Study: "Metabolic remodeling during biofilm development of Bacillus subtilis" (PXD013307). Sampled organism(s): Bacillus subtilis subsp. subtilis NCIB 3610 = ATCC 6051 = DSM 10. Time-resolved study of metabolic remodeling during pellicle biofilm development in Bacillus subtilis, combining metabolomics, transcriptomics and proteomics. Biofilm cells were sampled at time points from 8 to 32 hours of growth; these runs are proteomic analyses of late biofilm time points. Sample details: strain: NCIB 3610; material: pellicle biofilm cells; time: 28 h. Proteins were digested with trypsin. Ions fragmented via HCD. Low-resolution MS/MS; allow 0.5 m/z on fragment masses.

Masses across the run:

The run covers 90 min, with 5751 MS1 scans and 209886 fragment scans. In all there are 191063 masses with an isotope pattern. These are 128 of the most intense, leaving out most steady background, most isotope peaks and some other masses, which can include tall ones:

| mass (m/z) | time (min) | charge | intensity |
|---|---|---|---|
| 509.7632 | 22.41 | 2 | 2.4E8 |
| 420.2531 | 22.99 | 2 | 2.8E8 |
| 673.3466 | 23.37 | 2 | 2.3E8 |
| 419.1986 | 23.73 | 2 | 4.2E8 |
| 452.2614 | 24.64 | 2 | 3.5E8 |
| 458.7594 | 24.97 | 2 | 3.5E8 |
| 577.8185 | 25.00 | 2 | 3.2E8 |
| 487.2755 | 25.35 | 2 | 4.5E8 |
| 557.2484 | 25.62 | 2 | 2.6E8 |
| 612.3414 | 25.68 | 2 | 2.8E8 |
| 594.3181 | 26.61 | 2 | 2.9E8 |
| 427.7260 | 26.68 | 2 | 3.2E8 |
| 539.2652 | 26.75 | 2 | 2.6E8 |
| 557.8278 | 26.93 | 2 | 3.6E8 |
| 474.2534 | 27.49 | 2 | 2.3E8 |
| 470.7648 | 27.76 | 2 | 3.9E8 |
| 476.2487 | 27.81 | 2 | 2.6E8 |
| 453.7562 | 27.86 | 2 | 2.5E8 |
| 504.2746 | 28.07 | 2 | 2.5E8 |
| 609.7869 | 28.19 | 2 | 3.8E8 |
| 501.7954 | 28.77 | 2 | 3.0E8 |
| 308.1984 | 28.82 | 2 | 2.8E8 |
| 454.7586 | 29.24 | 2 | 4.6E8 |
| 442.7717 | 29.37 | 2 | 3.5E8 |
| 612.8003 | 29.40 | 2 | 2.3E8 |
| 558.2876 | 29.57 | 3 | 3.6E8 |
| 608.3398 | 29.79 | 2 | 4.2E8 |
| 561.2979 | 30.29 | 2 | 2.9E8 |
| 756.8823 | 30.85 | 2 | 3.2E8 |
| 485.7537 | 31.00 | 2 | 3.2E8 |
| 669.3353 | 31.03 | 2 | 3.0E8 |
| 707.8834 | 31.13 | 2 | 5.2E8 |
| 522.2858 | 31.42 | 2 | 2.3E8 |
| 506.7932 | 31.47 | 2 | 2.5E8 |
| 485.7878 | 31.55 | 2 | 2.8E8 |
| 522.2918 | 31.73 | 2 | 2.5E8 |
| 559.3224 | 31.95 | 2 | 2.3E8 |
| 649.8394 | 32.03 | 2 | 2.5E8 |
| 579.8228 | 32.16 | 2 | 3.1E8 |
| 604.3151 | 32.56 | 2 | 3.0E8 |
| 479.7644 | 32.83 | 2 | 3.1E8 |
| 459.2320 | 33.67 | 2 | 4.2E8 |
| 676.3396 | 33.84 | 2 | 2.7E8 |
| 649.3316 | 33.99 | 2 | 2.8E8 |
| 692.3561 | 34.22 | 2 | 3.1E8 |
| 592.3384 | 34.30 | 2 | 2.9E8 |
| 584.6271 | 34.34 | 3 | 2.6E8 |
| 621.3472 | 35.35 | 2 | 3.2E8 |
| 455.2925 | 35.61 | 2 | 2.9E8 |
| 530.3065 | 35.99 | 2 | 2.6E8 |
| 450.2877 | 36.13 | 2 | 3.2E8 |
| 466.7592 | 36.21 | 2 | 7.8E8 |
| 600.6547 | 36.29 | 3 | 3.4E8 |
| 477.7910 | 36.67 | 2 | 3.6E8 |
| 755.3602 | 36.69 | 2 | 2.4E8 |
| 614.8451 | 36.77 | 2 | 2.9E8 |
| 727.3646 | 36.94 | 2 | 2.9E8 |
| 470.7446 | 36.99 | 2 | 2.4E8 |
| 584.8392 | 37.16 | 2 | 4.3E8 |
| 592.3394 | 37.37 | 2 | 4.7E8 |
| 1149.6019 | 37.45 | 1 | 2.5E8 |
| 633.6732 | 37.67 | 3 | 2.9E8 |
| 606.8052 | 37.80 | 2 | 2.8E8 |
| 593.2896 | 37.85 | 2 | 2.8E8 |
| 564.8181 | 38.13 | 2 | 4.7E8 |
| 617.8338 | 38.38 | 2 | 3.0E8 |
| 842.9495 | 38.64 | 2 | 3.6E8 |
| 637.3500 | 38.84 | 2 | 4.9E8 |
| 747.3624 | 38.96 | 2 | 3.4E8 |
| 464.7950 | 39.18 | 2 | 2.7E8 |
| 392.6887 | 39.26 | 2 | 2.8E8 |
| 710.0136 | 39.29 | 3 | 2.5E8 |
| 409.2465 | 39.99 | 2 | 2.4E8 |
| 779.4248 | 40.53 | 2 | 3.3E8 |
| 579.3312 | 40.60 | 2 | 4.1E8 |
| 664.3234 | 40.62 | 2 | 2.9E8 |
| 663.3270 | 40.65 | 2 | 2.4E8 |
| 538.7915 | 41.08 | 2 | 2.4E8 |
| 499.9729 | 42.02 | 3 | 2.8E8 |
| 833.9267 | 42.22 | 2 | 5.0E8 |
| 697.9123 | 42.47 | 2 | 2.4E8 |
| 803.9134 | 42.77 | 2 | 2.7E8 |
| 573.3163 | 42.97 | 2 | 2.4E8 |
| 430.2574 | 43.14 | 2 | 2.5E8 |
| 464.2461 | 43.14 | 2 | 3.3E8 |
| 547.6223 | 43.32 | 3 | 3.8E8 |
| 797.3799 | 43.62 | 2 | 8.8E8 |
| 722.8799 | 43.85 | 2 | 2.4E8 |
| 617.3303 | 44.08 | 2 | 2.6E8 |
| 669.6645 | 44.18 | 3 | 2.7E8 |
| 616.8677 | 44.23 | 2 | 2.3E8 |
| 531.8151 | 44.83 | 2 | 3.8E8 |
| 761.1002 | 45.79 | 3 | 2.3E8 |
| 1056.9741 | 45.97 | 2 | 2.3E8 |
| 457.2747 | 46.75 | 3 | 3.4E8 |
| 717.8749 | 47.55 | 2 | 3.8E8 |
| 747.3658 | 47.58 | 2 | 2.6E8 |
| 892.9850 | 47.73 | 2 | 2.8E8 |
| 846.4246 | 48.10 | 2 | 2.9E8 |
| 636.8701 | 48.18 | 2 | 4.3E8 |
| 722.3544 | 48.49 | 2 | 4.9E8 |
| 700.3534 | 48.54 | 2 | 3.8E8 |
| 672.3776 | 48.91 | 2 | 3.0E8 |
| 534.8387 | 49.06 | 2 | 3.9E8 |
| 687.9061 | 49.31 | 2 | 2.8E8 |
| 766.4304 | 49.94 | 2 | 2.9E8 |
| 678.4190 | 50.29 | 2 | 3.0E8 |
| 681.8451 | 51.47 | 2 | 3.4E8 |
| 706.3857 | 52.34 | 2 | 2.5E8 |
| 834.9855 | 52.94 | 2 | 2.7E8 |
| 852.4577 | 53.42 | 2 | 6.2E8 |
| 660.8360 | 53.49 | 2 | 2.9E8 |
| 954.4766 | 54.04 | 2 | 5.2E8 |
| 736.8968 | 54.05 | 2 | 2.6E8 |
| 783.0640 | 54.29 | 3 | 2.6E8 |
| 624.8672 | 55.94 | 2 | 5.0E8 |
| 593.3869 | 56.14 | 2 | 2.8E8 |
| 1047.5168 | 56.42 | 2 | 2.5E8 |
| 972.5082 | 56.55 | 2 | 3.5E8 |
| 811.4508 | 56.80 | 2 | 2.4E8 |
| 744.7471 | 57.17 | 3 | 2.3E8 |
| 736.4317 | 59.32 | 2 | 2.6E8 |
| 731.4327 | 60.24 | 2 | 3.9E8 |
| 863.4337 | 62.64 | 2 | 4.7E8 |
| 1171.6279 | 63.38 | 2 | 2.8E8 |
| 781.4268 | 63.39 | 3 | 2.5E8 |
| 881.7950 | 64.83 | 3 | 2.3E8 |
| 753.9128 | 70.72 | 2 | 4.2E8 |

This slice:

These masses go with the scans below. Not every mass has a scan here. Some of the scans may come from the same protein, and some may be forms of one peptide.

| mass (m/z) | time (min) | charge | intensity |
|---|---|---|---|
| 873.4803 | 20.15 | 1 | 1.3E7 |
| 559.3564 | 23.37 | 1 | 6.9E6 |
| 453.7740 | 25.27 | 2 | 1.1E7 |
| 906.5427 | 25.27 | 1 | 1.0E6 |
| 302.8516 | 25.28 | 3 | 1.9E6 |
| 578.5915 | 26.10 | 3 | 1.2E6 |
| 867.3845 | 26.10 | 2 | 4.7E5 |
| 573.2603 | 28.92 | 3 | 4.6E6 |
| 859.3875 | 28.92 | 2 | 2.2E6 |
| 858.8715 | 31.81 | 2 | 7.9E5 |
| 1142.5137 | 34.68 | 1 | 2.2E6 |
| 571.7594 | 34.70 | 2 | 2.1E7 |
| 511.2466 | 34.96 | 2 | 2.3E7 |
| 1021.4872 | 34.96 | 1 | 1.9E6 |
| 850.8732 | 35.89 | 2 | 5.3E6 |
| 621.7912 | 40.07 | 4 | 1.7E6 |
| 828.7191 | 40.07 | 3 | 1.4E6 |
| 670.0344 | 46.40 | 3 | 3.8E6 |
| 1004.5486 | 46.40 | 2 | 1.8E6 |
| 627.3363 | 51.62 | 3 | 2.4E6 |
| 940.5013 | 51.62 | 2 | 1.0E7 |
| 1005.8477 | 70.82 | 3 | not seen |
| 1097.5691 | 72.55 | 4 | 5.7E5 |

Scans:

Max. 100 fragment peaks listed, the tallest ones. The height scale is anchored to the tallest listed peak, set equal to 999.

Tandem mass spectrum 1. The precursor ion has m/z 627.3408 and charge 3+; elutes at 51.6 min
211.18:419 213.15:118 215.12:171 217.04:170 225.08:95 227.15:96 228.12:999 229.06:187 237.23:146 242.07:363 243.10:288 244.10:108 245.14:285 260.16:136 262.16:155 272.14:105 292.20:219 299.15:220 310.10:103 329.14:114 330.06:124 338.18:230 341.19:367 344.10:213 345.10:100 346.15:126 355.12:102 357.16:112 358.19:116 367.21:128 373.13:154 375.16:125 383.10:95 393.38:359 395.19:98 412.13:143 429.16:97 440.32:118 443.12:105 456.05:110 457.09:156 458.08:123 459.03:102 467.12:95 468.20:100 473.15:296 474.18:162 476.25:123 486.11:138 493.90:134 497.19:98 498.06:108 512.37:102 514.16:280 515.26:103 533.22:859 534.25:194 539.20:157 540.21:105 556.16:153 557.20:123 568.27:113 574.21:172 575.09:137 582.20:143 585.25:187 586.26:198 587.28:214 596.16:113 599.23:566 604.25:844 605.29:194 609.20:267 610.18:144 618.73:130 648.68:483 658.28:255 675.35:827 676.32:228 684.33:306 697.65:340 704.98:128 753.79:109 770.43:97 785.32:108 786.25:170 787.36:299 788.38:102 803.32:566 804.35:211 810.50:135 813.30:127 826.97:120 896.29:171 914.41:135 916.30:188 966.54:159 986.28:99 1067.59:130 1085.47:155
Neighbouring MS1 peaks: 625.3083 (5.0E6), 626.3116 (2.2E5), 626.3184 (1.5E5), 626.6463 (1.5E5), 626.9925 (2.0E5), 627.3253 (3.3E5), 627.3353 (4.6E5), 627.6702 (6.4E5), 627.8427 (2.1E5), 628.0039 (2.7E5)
Sequence: VQLPFVETYQAAGTLSR
Confidence: 0.90
From: Acetolactate synthase (alsS, Q04789)
Labelled peaks:
- y2, 262.16
- y3, 375.16
- y4, 476.25
- y5, 533.22
- y6, 604.25
- y7, 675.35
- y8, 803.32
- y9, 966.54
- y11^2+, 599.23
- y12^2+, 648.68
- y14^2+, 770.43
- y15^2+, 826.97
- b2, 228.12
- b3, 341.19
- b5, 585.25
- b6, 684.33
- b7, 813.30
- b8, 914.41
- b9^2+, 539.20
- y3-H2O, 357.16
- y3-NH3, 358.19
- y6-H2O, 586.26
- y6-NH3, 587.28
- y7-NH3, 658.28
- b5-NH3, 568.27
- y6 13C, 605.29
- y7 13C, 676.32
- y8 13C, 804.35

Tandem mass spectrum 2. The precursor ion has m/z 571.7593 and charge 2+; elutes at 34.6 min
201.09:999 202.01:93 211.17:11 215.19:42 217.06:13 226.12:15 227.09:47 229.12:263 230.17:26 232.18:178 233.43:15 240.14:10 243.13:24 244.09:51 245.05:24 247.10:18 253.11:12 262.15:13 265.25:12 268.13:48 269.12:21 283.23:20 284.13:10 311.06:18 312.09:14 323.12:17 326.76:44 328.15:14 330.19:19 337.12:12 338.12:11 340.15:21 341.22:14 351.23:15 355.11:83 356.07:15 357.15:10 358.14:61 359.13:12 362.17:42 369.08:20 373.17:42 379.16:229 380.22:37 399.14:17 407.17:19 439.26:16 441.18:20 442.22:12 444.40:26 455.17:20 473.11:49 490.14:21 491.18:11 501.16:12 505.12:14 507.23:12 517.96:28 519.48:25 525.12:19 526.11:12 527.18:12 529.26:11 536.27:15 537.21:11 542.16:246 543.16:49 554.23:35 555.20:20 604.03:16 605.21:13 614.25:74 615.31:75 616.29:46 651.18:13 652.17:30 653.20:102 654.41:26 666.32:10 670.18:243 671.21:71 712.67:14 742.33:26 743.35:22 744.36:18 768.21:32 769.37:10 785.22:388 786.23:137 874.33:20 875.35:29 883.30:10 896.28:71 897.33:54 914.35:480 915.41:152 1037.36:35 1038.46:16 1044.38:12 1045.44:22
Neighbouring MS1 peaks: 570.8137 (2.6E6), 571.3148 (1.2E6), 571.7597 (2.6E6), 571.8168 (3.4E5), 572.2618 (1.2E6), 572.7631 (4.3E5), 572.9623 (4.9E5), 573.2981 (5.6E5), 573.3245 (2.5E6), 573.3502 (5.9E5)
Sequence: DLEDQYFGR
Confidence: 0.99
From: Acetolactate synthase (alsS, Q04789)
Labelled peaks:
- y2, 232.18
- y3, 379.16
- y4, 542.16
- y5, 670.18
- y6, 785.22
- y7, 914.35
- b2, 229.12
- b3, 358.14
- b4, 473.11
- y3-NH3, 362.17
- y5-NH3, 653.20
- y6-NH3, 768.21
- y7-H2O, 896.28
- b3-H2O, 340.15
- a2, 201.09
- b3 13C, 359.13
- y3 13C, 380.22
- y4 13C, 543.16
- y5 13C, 671.21
- y6-NH3 13C, 769.37
- y6 13C, 786.23
- y7 13C, 915.41

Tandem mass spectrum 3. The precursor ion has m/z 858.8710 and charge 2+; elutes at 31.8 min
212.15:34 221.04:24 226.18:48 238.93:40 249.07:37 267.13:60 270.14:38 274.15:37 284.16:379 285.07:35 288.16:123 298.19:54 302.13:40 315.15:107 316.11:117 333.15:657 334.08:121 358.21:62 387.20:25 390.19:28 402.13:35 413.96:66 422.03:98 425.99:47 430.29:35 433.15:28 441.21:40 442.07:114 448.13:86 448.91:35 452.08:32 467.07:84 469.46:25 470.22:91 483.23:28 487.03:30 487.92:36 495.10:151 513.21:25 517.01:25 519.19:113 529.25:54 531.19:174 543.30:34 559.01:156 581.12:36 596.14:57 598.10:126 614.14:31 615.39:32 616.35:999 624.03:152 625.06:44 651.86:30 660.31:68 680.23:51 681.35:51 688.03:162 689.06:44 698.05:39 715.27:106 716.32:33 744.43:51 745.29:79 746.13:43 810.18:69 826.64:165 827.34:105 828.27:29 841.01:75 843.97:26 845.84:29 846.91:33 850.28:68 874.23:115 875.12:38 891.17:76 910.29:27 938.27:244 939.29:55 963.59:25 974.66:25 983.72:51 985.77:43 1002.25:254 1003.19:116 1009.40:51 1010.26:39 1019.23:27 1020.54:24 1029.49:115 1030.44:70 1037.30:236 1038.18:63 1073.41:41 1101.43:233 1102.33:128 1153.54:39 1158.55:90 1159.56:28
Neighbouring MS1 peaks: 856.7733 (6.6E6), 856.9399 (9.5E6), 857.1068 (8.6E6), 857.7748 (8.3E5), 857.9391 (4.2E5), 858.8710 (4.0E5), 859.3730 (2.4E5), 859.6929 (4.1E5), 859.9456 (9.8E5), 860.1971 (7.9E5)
Sequence: [Gln->pyro-Glu]-QYM[Oxidation]HEGEQVPADWK
Confidence: 0.99
From: Acetolactate synthase (alsS, Q04789)
Labelled peaks:
- y2, 333.15
- y3, 448.13
- y4, 519.19
- y5, 616.35
- y6, 715.27
- y9, 1029.49
- y10, 1158.55
- b3, 422.03
- b4, 559.01
- b5, 688.03
- b6, 745.29
- b7, 874.23
- b8, 1002.25
- b9, 1101.43
- y2-H2O, 315.15
- y2-NH3, 316.11
- a4, 531.19
- b5 13C, 689.06
- y6 13C, 716.32
- b6 13C, 746.13
- b7 13C, 875.12
- b8 13C, 1003.19
- y9 13C, 1030.44
- b9 13C, 1102.33
- y10 13C, 1159.56

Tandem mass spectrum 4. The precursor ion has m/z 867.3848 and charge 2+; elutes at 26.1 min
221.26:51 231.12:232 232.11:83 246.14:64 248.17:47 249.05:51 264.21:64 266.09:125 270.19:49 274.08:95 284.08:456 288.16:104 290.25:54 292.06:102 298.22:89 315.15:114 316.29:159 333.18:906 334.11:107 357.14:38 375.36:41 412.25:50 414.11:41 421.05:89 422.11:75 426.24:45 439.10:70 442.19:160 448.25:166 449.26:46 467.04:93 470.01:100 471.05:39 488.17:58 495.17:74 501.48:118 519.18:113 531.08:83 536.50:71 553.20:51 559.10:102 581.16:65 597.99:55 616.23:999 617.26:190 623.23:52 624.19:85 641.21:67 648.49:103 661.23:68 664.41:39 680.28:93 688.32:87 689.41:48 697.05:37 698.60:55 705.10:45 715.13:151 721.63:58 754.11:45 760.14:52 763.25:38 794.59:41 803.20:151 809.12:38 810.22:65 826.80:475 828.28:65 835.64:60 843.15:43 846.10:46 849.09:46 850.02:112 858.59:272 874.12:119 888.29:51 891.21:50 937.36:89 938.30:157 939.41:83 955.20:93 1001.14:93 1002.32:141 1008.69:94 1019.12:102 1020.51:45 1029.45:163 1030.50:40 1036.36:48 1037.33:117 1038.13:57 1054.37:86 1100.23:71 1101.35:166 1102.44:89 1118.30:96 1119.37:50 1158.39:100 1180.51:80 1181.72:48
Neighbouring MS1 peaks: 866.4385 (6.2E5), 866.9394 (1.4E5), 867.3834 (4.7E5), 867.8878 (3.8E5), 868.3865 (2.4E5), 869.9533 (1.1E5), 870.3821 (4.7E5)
Compared with scan 3, this peptide measures about 17.03 Da heavier. The peaks in common include scan 3's y2, y3, y4, y5, y9 and y10. Shifted by that mass: scan 3's b3 to 439.10, b7 to 891.21, b9 to 1118.30.
Sequence: QYM[Oxidation]HEGEQVPADWK
Confidence: 0.99
From: Acetolactate synthase (alsS, Q04789)
Labelled peaks:
- y2, 333.18
- y3, 448.25
- y4, 519.18
- y5, 616.23
- y9, 1029.45
- y10, 1158.39
- y11^2+, 648.49
- b2, 292.06
- b3, 439.10
- b7, 891.21
- b9, 1118.30
- y2-H2O, 315.15
- b2-H2O, 274.08
- b3-H2O, 421.05
- b4-NH3, 559.10
- b8-NH3, 1002.32
- b9-NH3, 1101.35
- parent-H2O^2+, 858.59
- y3 13C, 449.26
- y5 13C, 617.26
- y9 13C, 1030.50
- b9-NH3 13C, 1102.44
- b9 13C, 1119.37

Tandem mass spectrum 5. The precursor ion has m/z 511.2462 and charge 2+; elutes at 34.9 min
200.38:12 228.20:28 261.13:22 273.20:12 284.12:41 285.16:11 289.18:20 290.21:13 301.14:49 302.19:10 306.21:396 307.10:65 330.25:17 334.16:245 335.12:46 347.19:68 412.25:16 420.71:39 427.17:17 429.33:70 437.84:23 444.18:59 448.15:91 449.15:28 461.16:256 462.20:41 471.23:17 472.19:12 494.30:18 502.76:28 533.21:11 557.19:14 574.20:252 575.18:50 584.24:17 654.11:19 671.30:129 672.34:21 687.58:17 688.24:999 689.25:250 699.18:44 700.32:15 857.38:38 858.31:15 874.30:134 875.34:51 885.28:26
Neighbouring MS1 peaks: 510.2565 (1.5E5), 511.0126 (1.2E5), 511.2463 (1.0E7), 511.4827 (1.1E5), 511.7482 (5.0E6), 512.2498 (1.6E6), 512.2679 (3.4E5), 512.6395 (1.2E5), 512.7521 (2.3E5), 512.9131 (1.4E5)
Sequence: FWNINGDR
Confidence: 0.99
From: Acetolactate synthase (alsS, Q04789)
Labelled peaks:
- y3, 347.19
- y4, 461.16
- y5, 574.20
- y6, 688.24
- y7, 874.30
- y7^2+, 437.84
- b2, 334.16
- b3, 448.15
- y4-NH3, 444.18
- y6-NH3, 671.30
- y7-NH3, 857.38
- a2, 306.21
- b3 13C, 449.15
- y4 13C, 462.20
- y5 13C, 575.18
- y6-NH3 13C, 672.34
- y6 13C, 689.25
- y7-NH3 13C, 858.31
- y7 13C, 875.34

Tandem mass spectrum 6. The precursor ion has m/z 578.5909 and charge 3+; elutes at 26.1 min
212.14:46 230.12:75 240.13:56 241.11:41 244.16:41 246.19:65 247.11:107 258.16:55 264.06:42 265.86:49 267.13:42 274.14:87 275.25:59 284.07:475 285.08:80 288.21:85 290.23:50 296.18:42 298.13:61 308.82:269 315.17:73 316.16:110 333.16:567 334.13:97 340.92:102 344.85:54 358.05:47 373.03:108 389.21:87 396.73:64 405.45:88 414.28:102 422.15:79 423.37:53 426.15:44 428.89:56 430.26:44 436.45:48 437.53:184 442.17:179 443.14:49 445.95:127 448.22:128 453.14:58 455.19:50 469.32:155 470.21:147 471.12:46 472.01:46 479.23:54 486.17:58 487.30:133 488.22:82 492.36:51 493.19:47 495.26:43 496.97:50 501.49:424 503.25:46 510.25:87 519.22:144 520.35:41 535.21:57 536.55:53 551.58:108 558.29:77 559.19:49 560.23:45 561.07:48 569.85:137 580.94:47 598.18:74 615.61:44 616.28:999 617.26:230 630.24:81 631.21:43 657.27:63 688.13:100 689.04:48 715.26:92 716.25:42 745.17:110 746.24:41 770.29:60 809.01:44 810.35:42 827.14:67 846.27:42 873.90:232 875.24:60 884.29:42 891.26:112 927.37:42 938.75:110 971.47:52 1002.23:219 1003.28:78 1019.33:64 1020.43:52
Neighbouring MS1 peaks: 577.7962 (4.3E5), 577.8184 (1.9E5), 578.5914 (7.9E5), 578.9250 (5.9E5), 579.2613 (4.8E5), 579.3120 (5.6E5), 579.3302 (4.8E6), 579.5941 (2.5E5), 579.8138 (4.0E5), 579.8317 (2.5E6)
The same neutral mass as scan 4, in a different charge state and at about the same time. The peaks in common include that scan's b7, y2, y3, y4 and y5.
Sequence: QYM[Oxidation]HEGEQVPADWK
Confidence: 0.99
From: Acetolactate synthase (alsS, Q04789)
Labelled peaks:
- y2, 333.16
- y3, 448.22
- y4, 519.22
- y5, 616.28
- y5^2+, 308.82
- y6, 715.26
- b7, 891.26
- b8, 1019.33
- b8^2+, 510.25
- y2-H2O, 315.17
- y2-NH3, 316.16
- b2-H2O, 274.14
- b5-NH3, 688.13
- b6-NH3, 745.17
- a2, 264.06
- y4 13C, 520.35
- y5 13C, 617.26
- b5-NH3 13C, 689.04
- y6 13C, 716.25
- b6-NH3 13C, 746.24
- b8 13C, 1020.43

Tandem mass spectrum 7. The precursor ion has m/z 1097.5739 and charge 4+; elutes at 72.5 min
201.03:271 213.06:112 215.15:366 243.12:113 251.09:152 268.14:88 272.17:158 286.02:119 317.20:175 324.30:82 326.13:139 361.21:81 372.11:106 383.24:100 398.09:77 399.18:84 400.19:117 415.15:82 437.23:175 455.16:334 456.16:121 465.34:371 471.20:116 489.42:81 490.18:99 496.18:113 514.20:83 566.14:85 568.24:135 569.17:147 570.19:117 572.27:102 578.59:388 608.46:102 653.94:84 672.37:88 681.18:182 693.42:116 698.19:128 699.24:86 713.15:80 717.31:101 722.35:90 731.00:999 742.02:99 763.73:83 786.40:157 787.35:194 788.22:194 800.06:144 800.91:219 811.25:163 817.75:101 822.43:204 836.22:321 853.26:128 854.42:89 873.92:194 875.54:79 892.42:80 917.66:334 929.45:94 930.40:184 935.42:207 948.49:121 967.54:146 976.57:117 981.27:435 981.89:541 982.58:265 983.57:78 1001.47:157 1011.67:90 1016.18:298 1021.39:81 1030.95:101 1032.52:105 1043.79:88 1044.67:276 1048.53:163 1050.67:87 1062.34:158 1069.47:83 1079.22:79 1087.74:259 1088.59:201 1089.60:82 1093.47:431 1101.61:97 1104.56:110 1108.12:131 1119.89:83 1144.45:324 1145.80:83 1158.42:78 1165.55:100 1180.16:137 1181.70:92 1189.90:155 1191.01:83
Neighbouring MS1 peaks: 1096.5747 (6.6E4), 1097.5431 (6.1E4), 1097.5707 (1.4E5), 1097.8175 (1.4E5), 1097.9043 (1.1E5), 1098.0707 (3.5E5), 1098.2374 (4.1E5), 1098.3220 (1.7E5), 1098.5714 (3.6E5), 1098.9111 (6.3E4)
Sequence: TIIHLDEIIADIDHAYQPDLELIGDIPSTINHIEHDAVK
Confidence: 0.99
From: Acetolactate synthase (alsS, Q04789)
Labelled peaks:
- y3, 317.20
- y5, 569.17
- y6, 698.19
- y7, 811.25
- y8, 948.49
- y9, 1062.34
- y13^2+, 731.00
- b2, 215.15
- b4, 465.34
- b5, 578.59
- b6, 693.42
- b7, 822.43
- b8, 935.42
- b9, 1048.53
- b15^2+, 836.22
- b16^2+, 917.66
- b17^2+, 981.89
- b19^2+, 1087.74
- b20^2+, 1144.45
- y10-NH3, 1158.42
- b10-H2O, 1101.61
- b23-H2O^3+, 875.54
- parent-H2O^4+, 1093.47

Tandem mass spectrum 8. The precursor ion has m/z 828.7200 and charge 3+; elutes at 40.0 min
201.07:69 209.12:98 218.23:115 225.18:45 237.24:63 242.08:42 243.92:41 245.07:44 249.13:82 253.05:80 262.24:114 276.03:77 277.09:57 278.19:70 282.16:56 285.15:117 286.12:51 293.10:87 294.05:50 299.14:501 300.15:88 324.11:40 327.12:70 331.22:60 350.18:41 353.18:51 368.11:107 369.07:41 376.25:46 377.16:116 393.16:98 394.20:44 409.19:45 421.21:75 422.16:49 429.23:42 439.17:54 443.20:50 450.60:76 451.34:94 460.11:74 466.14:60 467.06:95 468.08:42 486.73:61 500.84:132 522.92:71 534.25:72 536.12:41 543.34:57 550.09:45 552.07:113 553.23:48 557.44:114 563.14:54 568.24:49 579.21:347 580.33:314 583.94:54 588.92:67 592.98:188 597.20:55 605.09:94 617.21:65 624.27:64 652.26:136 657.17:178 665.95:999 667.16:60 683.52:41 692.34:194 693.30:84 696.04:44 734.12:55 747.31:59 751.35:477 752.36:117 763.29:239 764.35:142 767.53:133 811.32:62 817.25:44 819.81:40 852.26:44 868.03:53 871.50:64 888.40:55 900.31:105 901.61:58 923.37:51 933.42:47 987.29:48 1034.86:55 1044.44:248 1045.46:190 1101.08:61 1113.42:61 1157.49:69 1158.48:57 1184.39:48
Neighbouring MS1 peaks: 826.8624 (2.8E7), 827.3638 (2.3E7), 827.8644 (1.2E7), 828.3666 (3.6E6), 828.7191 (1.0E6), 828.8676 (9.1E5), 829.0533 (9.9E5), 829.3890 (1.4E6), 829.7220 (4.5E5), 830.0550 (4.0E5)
Sequence: NAVDDHVTVTC[Carbamidomethyl]DIGSHAIWMSR
Confidence: 0.99
From: Acetolactate synthase (alsS, Q04789)
Labelled peaks:
- y2, 262.24
- y3, 393.16
- y4, 579.21
- y5, 692.34
- y6, 763.29
- y7, 900.31
- y9, 1044.44
- y10, 1157.49
- y13^2+, 767.53
- b3, 285.15
- b6, 652.26
- b7, 751.35
- b9-H2O, 933.42
- y5 13C, 693.30
- b7 13C, 752.36
- y6 13C, 764.35
- y9 13C, 1045.46
- y10 13C, 1158.48

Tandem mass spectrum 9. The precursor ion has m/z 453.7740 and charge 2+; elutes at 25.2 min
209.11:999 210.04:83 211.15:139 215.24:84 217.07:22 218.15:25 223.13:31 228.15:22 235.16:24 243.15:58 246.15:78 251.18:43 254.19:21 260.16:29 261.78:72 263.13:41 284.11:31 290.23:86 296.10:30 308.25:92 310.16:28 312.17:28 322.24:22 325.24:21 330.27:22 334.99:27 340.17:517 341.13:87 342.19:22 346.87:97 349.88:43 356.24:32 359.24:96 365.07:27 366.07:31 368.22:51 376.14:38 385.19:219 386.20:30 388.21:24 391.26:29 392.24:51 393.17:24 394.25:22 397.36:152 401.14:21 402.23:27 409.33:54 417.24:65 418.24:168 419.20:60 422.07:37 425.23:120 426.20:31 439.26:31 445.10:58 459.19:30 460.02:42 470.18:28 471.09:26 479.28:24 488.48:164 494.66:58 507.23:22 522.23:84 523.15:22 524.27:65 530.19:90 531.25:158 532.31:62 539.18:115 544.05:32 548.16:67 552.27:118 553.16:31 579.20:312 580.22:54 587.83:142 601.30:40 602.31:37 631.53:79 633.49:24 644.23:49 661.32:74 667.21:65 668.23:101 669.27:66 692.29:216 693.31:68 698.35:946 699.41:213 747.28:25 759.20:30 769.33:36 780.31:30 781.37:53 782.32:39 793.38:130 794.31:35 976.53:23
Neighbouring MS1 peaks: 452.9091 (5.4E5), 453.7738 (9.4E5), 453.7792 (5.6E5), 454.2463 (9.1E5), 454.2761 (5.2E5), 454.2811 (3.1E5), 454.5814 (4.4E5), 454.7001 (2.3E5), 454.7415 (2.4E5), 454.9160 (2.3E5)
Sequence: AHPLEIVK
Confidence: 0.99
From: Acetolactate synthase (alsS, Q04789)
Labelled peaks:
- y2, 246.15
- y3, 359.24
- y4, 488.48
- y5, 601.30
- y6, 698.35
- y7^2+, 418.24
- b2, 209.11
- b6, 661.32
- b5-H2O, 530.19
- y6 13C, 699.41

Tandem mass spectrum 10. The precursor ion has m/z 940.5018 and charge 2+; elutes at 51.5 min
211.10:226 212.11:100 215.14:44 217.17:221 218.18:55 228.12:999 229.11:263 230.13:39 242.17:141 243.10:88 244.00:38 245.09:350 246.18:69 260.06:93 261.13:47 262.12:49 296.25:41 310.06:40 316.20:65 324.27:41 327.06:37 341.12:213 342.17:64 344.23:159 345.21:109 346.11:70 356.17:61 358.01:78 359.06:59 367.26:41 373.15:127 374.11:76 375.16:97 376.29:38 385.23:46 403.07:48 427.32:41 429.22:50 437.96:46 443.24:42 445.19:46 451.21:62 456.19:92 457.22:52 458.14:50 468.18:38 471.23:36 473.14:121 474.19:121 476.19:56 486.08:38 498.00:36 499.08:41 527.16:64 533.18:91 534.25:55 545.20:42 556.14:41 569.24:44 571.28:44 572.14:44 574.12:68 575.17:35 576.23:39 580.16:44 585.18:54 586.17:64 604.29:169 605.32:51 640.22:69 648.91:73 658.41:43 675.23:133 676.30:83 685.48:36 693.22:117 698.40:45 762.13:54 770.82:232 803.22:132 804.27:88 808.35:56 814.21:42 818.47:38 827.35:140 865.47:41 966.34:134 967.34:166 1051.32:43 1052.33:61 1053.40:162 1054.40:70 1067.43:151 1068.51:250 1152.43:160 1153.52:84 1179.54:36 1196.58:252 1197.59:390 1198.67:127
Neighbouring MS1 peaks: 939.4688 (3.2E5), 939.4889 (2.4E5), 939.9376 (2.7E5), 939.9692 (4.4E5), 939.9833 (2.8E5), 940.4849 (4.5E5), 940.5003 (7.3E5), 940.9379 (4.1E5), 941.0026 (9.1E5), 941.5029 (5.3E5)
The same neutral mass as scan 1, in a different charge state and at about the same time. Shared peaks include scan 1's y2, y3, y4, y5, y6, y7, y8 and y9.
Sequence: VQLPFVETYQAAGTLSR
Confidence: 0.99
From: Acetolactate synthase (alsS, Q04789)
Labelled peaks:
- y2, 262.12
- y3, 375.16
- y4, 476.19
- y5, 533.18
- y6, 604.29
- y7, 675.23
- y8, 803.22
- y9, 966.34
- y10, 1067.43
- y11, 1196.58
- b2, 228.12
- b3, 341.12
- b5, 585.18
- y2-NH3, 245.09
- y11-NH3, 1179.54
- b2-NH3, 211.10
- y6 13C, 605.32
- y8 13C, 804.27

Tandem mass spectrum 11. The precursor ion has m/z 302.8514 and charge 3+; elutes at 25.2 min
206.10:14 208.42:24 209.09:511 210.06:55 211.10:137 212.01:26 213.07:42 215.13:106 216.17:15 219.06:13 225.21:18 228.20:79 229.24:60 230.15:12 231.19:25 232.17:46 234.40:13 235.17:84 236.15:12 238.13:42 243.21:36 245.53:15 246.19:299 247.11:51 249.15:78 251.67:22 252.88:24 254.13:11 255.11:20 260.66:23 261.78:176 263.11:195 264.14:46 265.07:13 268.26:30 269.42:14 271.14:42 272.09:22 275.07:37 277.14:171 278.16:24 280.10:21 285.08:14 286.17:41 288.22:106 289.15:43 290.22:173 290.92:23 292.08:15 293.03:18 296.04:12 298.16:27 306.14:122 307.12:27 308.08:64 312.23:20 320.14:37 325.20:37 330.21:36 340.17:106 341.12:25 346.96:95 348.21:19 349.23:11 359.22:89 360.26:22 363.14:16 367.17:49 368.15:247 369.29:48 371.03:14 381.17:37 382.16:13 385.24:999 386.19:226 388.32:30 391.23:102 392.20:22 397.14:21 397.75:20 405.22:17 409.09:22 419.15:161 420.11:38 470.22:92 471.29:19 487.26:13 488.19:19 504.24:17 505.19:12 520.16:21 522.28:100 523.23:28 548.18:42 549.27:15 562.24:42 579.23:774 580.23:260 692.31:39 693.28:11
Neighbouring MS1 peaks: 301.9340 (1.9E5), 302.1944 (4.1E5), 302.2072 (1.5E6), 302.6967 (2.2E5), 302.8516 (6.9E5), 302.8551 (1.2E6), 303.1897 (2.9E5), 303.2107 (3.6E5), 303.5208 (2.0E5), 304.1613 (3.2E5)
The same neutral mass as scan 9, in a different charge state and at about the same time. The peaks in common include scan 9's b2, y2 and y3.
Sequence: AHPLEIVK
Confidence: 0.95
From: Acetolactate synthase (alsS, Q04789)
Labelled peaks:
- y2, 246.19
- y3, 359.22
- b2, 209.09
- b3, 306.14
- b4, 419.15
- b5, 548.18
- b3-H2O, 288.22
- y3 13C, 360.26
- b4 13C, 420.11
- b5 13C, 549.27

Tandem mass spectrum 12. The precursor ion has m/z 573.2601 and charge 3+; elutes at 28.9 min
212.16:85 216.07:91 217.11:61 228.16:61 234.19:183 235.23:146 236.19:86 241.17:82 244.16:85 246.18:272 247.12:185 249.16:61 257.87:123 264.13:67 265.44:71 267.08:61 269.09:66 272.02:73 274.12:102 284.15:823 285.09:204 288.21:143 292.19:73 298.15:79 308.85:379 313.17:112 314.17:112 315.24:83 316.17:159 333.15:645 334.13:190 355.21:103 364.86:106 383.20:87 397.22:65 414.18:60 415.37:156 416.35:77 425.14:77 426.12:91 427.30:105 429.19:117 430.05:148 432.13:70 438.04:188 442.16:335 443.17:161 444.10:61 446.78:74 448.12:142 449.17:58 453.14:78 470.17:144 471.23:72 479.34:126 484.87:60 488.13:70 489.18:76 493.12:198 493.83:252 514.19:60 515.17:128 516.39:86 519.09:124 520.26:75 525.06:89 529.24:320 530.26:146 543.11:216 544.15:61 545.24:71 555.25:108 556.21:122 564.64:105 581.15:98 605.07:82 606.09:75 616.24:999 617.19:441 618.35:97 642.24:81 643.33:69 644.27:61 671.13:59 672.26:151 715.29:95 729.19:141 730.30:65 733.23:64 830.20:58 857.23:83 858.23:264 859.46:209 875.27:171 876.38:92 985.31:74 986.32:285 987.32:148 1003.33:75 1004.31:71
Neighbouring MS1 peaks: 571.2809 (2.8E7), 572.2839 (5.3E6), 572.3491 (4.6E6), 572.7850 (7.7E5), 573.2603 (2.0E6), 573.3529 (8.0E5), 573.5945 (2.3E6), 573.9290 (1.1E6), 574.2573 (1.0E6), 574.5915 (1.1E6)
Relative to scan 6, this peptide measures about 15.99 Da lighter. Recurring here: that scan's y2, y3, y4, y5, y5^2+ and y6. Moved by the same mass: scan 6's b7 to 875.27, b8 to 1003.33.
Sequence: QYMHEGEQVPADWK
Confidence: 0.99
From: Acetolactate synthase (alsS, Q04789)
Labelled peaks:
- y2, 333.15
- y3, 448.12
- y4, 519.09
- y5, 616.24
- y5^2+, 308.85
- y6, 715.29
- y9^2+, 515.17
- b2, 292.19
- b7, 875.27
- b7^2+, 438.04
- b8, 1003.33
- b2-H2O, 274.12
- b5-H2O, 671.13
- b6-NH3, 729.19
- b8-H2O, 985.31
- a2, 264.13
- y3 13C, 449.17
- y5 13C, 617.19
- b6-NH3 13C, 730.30
- b7 13C, 876.38

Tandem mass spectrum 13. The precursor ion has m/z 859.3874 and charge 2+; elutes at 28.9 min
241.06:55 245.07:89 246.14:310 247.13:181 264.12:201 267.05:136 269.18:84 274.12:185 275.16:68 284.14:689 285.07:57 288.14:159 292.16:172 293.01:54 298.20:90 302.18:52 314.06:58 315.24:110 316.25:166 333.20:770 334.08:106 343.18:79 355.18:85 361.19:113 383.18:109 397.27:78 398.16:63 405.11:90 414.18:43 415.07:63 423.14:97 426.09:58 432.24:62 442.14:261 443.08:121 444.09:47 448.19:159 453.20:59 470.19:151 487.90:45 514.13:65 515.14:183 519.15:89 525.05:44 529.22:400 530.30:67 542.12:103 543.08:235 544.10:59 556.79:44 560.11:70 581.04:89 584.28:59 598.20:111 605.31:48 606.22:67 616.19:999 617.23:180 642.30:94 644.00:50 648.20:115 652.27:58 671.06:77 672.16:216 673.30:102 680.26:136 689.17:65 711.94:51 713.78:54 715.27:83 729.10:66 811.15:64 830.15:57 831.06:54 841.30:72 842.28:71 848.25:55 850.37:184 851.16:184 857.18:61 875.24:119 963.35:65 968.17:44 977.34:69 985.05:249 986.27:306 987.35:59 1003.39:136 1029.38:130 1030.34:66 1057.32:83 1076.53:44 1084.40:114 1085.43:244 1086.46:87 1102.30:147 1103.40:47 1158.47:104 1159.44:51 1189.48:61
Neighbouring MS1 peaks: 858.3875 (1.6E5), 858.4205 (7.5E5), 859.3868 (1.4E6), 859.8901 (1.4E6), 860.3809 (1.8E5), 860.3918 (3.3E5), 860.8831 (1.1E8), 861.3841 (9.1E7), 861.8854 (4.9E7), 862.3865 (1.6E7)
Same neutral mass as scan 12, at another charge and at about the same time. Recurring here: that scan's b2, b7, b8, y2, y3, y4, y5 and y6.
Sequence: QYMHEGEQVPADWK
Confidence: 0.99
From: Acetolactate synthase (alsS, Q04789)
Labelled peaks:
- y2, 333.20
- y3, 448.19
- y4, 519.15
- y5, 616.19
- y6, 715.27
- y9, 1029.38
- y10, 1158.47
- y12^2+, 713.78
- b2, 292.16
- b3, 423.14
- b5, 689.17
- b7, 875.24
- b8, 1003.39
- b9, 1102.30
- y2-H2O, 315.24
- b2-H2O, 274.12
- b3-H2O, 405.11
- b4-H2O, 542.12
- b5-NH3, 672.16
- b8-NH3, 986.27
- b9-H2O, 1084.40
- b9-NH3, 1085.43
- a2, 264.12
- parent-H2O^2+, 850.37
- y5 13C, 617.23
- b5-NH3 13C, 673.30
- b8-NH3 13C, 987.35
- y9 13C, 1030.34
- b9-NH3 13C, 1086.46
- b9 13C, 1103.40
- y10 13C, 1159.44

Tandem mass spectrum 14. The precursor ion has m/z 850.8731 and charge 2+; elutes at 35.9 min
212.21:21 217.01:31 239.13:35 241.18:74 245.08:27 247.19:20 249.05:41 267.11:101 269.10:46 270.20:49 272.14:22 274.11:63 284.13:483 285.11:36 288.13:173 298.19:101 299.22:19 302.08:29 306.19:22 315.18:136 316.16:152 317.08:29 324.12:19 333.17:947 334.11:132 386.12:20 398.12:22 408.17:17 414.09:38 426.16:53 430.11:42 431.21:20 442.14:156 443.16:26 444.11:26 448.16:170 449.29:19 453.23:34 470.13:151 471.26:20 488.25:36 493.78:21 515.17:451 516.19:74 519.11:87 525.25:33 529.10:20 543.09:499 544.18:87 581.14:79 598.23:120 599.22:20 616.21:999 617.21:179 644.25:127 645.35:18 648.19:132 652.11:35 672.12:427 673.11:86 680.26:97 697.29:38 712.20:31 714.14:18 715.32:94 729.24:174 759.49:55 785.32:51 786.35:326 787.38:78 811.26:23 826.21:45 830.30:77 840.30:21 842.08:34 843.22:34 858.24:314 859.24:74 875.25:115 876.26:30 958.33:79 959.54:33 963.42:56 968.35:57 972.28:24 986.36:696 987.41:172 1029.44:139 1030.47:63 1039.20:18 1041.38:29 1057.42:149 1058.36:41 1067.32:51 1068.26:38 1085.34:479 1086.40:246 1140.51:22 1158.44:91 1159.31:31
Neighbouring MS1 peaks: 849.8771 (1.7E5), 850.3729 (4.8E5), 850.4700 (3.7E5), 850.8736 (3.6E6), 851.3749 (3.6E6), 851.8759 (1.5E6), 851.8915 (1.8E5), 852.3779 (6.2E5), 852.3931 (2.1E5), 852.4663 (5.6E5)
Relative to scan 3, the neutral mass is about 16.00 Da lighter. Shared peaks include scan 3's y2, y3, y4, y5, y6, y9 and y10. Moved by the same mass: that scan's b4 to 543.09, b5 to 672.12, b6 to 729.24, b7 to 858.24, b8 to 986.36.
Sequence: [Gln->pyro-Glu]-QYMHEGEQVPADWK
Confidence: 0.99
From: Acetolactate synthase (alsS, Q04789)
Labelled peaks:
- y2, 333.17
- y3, 448.16
- y4, 519.11
- y5, 616.21
- y6, 715.32
- y9, 1029.44
- y10, 1158.44
- y11^2+, 648.19
- b4, 543.09
- b5, 672.12
- b6, 729.24
- b7, 858.24
- b8, 986.36
- b9, 1085.34
- y2-H2O, 315.18
- y2-NH3, 316.16
- y3-H2O, 430.11
- y5-H2O, 598.23
- y6-H2O, 697.29
- y10-H2O, 1140.51
- y13-H2O^2+, 786.35
- b6-NH3, 712.20
- b7-H2O, 840.30
- b8-H2O, 968.35
- b9-H2O, 1067.32
- a5, 644.25
- a7, 830.30
- a8, 958.33
- a9, 1057.42
- y9^2+ or a4, 515.17
- y3 13C, 449.29
- b4 13C, 544.18
- y5 13C, 617.21
- b5 13C, 673.11
- b7 13C, 859.24
- b8 13C, 987.41
- y9 13C, 1030.47
- b9 13C, 1086.40
- y10 13C, 1159.31

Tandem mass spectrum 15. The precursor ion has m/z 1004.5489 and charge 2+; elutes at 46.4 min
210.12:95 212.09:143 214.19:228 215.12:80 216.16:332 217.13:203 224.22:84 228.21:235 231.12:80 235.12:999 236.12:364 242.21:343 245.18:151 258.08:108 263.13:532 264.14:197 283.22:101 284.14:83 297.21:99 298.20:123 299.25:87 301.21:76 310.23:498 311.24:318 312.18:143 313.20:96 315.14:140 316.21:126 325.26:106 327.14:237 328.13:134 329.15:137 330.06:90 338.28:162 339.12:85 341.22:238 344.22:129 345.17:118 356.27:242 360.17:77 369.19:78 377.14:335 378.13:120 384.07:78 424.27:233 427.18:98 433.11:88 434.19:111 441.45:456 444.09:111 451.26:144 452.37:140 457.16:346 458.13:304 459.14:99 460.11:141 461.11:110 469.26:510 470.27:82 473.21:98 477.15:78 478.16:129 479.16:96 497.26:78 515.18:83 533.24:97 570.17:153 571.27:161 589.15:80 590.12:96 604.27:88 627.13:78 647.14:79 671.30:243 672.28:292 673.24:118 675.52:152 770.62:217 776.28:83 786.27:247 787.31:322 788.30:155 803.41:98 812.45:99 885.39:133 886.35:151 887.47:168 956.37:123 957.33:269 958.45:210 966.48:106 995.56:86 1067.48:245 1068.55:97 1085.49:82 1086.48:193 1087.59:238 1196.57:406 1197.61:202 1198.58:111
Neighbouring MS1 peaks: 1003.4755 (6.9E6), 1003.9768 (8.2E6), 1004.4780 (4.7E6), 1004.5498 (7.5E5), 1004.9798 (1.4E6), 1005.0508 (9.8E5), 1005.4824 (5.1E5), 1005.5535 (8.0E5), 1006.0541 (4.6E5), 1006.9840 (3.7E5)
Against scan 1, this peptide measures about 128.08 Da heavier. The peaks in common include scan 1's y5, y6, y8, y9 and y14^2+. Shifted by that mass: that scan's b2 to 356.27 (b3 here), b3 to 469.26 (b4 here), b6 to 812.45 (b7 here).
Sequence: KVQLPFVETYQAAGTLSR
Confidence: 0.99
From: Acetolactate synthase (alsS, Q04789)
Labelled peaks:
- y5, 533.24
- y6, 604.27
- y8, 803.41
- y9, 966.48
- y10, 1067.48
- y11, 1196.57
- y14^2+, 770.62
- b2, 228.21
- b3, 356.27
- b4, 469.26
- b7, 812.45
- b2-H2O, 210.12
- b3-H2O, 338.28
- b4-H2O, 451.26
- parent-H2O^2+, 995.56
- b4 13C, 470.27
- y10 13C, 1068.55
- y11 13C, 1197.61

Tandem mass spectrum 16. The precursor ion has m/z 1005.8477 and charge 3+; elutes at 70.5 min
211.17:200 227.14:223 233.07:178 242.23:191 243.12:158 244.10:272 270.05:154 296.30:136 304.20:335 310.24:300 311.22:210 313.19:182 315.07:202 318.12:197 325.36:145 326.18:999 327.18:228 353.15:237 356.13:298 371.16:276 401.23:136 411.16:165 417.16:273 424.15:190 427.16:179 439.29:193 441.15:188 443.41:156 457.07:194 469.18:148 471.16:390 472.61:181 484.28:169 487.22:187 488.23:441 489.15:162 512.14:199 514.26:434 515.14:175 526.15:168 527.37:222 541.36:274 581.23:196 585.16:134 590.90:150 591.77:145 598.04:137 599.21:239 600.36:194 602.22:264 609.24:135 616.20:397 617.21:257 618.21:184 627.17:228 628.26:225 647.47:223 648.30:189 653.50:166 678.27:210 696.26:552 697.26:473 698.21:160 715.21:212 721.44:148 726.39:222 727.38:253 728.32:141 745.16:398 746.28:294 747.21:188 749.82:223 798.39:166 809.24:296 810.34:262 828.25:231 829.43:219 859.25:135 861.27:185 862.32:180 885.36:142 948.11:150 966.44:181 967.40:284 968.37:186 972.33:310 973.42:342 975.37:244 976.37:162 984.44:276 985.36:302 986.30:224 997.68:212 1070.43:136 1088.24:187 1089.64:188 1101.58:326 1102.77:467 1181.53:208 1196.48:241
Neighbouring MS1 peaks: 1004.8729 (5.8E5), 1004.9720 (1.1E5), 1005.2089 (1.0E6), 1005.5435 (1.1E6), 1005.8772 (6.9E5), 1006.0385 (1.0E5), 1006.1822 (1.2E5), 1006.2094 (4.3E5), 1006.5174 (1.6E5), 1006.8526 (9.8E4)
Sequence: NQPGDLLLEQADVVLTIGYDPIEYDPK
Confidence: 0.90
From: Acetolactate synthase (alsS, Q04789)
Labelled peaks:
- y2, 244.10
- y5^2+, 326.18
- y10, 1196.48
- b5, 512.14
- y7 or y15^2+, 861.27

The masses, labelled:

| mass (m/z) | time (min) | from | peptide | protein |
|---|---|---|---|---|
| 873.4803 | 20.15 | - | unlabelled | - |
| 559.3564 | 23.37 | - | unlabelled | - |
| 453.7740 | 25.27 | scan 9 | AHPLEIVK | alsS |
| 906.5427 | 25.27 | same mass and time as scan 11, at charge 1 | AHPLEIVK | alsS |
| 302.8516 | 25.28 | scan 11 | AHPLEIVK | alsS |
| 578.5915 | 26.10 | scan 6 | QYM[Oxidation]HEGEQVPADWK | alsS |
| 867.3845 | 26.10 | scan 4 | QYM[Oxidation]HEGEQVPADWK | alsS |
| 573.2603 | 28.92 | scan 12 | QYMHEGEQVPADWK | alsS |
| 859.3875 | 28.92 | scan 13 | QYMHEGEQVPADWK | alsS |
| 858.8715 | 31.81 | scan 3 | [Gln->pyro-Glu]-QYM[Oxidation]HEGEQVPADWK | alsS |
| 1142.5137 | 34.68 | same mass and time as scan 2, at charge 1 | DLEDQYFGR | alsS |
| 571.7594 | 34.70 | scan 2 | DLEDQYFGR | alsS |
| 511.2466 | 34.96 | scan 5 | FWNINGDR | alsS |
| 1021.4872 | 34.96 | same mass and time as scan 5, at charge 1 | FWNINGDR | alsS |
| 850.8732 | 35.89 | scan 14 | [Gln->pyro-Glu]-QYMHEGEQVPADWK | alsS |
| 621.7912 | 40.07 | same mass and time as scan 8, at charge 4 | NAVDDHVTVTC[Carbamidomethyl]DIGSHAIWMSR | alsS |
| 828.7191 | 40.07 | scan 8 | NAVDDHVTVTC[Carbamidomethyl]DIGSHAIWMSR | alsS |
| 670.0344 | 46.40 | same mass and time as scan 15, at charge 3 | KVQLPFVETYQAAGTLSR | alsS |
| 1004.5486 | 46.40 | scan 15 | KVQLPFVETYQAAGTLSR | alsS |
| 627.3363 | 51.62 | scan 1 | VQLPFVETYQAAGTLSR | alsS |
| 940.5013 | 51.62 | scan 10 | VQLPFVETYQAAGTLSR | alsS |
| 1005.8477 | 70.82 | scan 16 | NQPGDLLLEQADVVLTIGYDPIEYDPK | alsS |
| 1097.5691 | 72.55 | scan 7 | TIIHLDEIIADIDHAYQPDLELIGDIPSTINHIEHDAVK | alsS |

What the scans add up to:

- Scans 1, 2, 3, 4, 5, 6, 7, 8, 9, 10, 11, 12, 13, 14, 15 and 16: 9 peptides of Acetolactate synthase (alsS, Q04789). These scans cover residues 236-262, 268-341, 357-370, 374-381 and 385-406 of its 570 residues.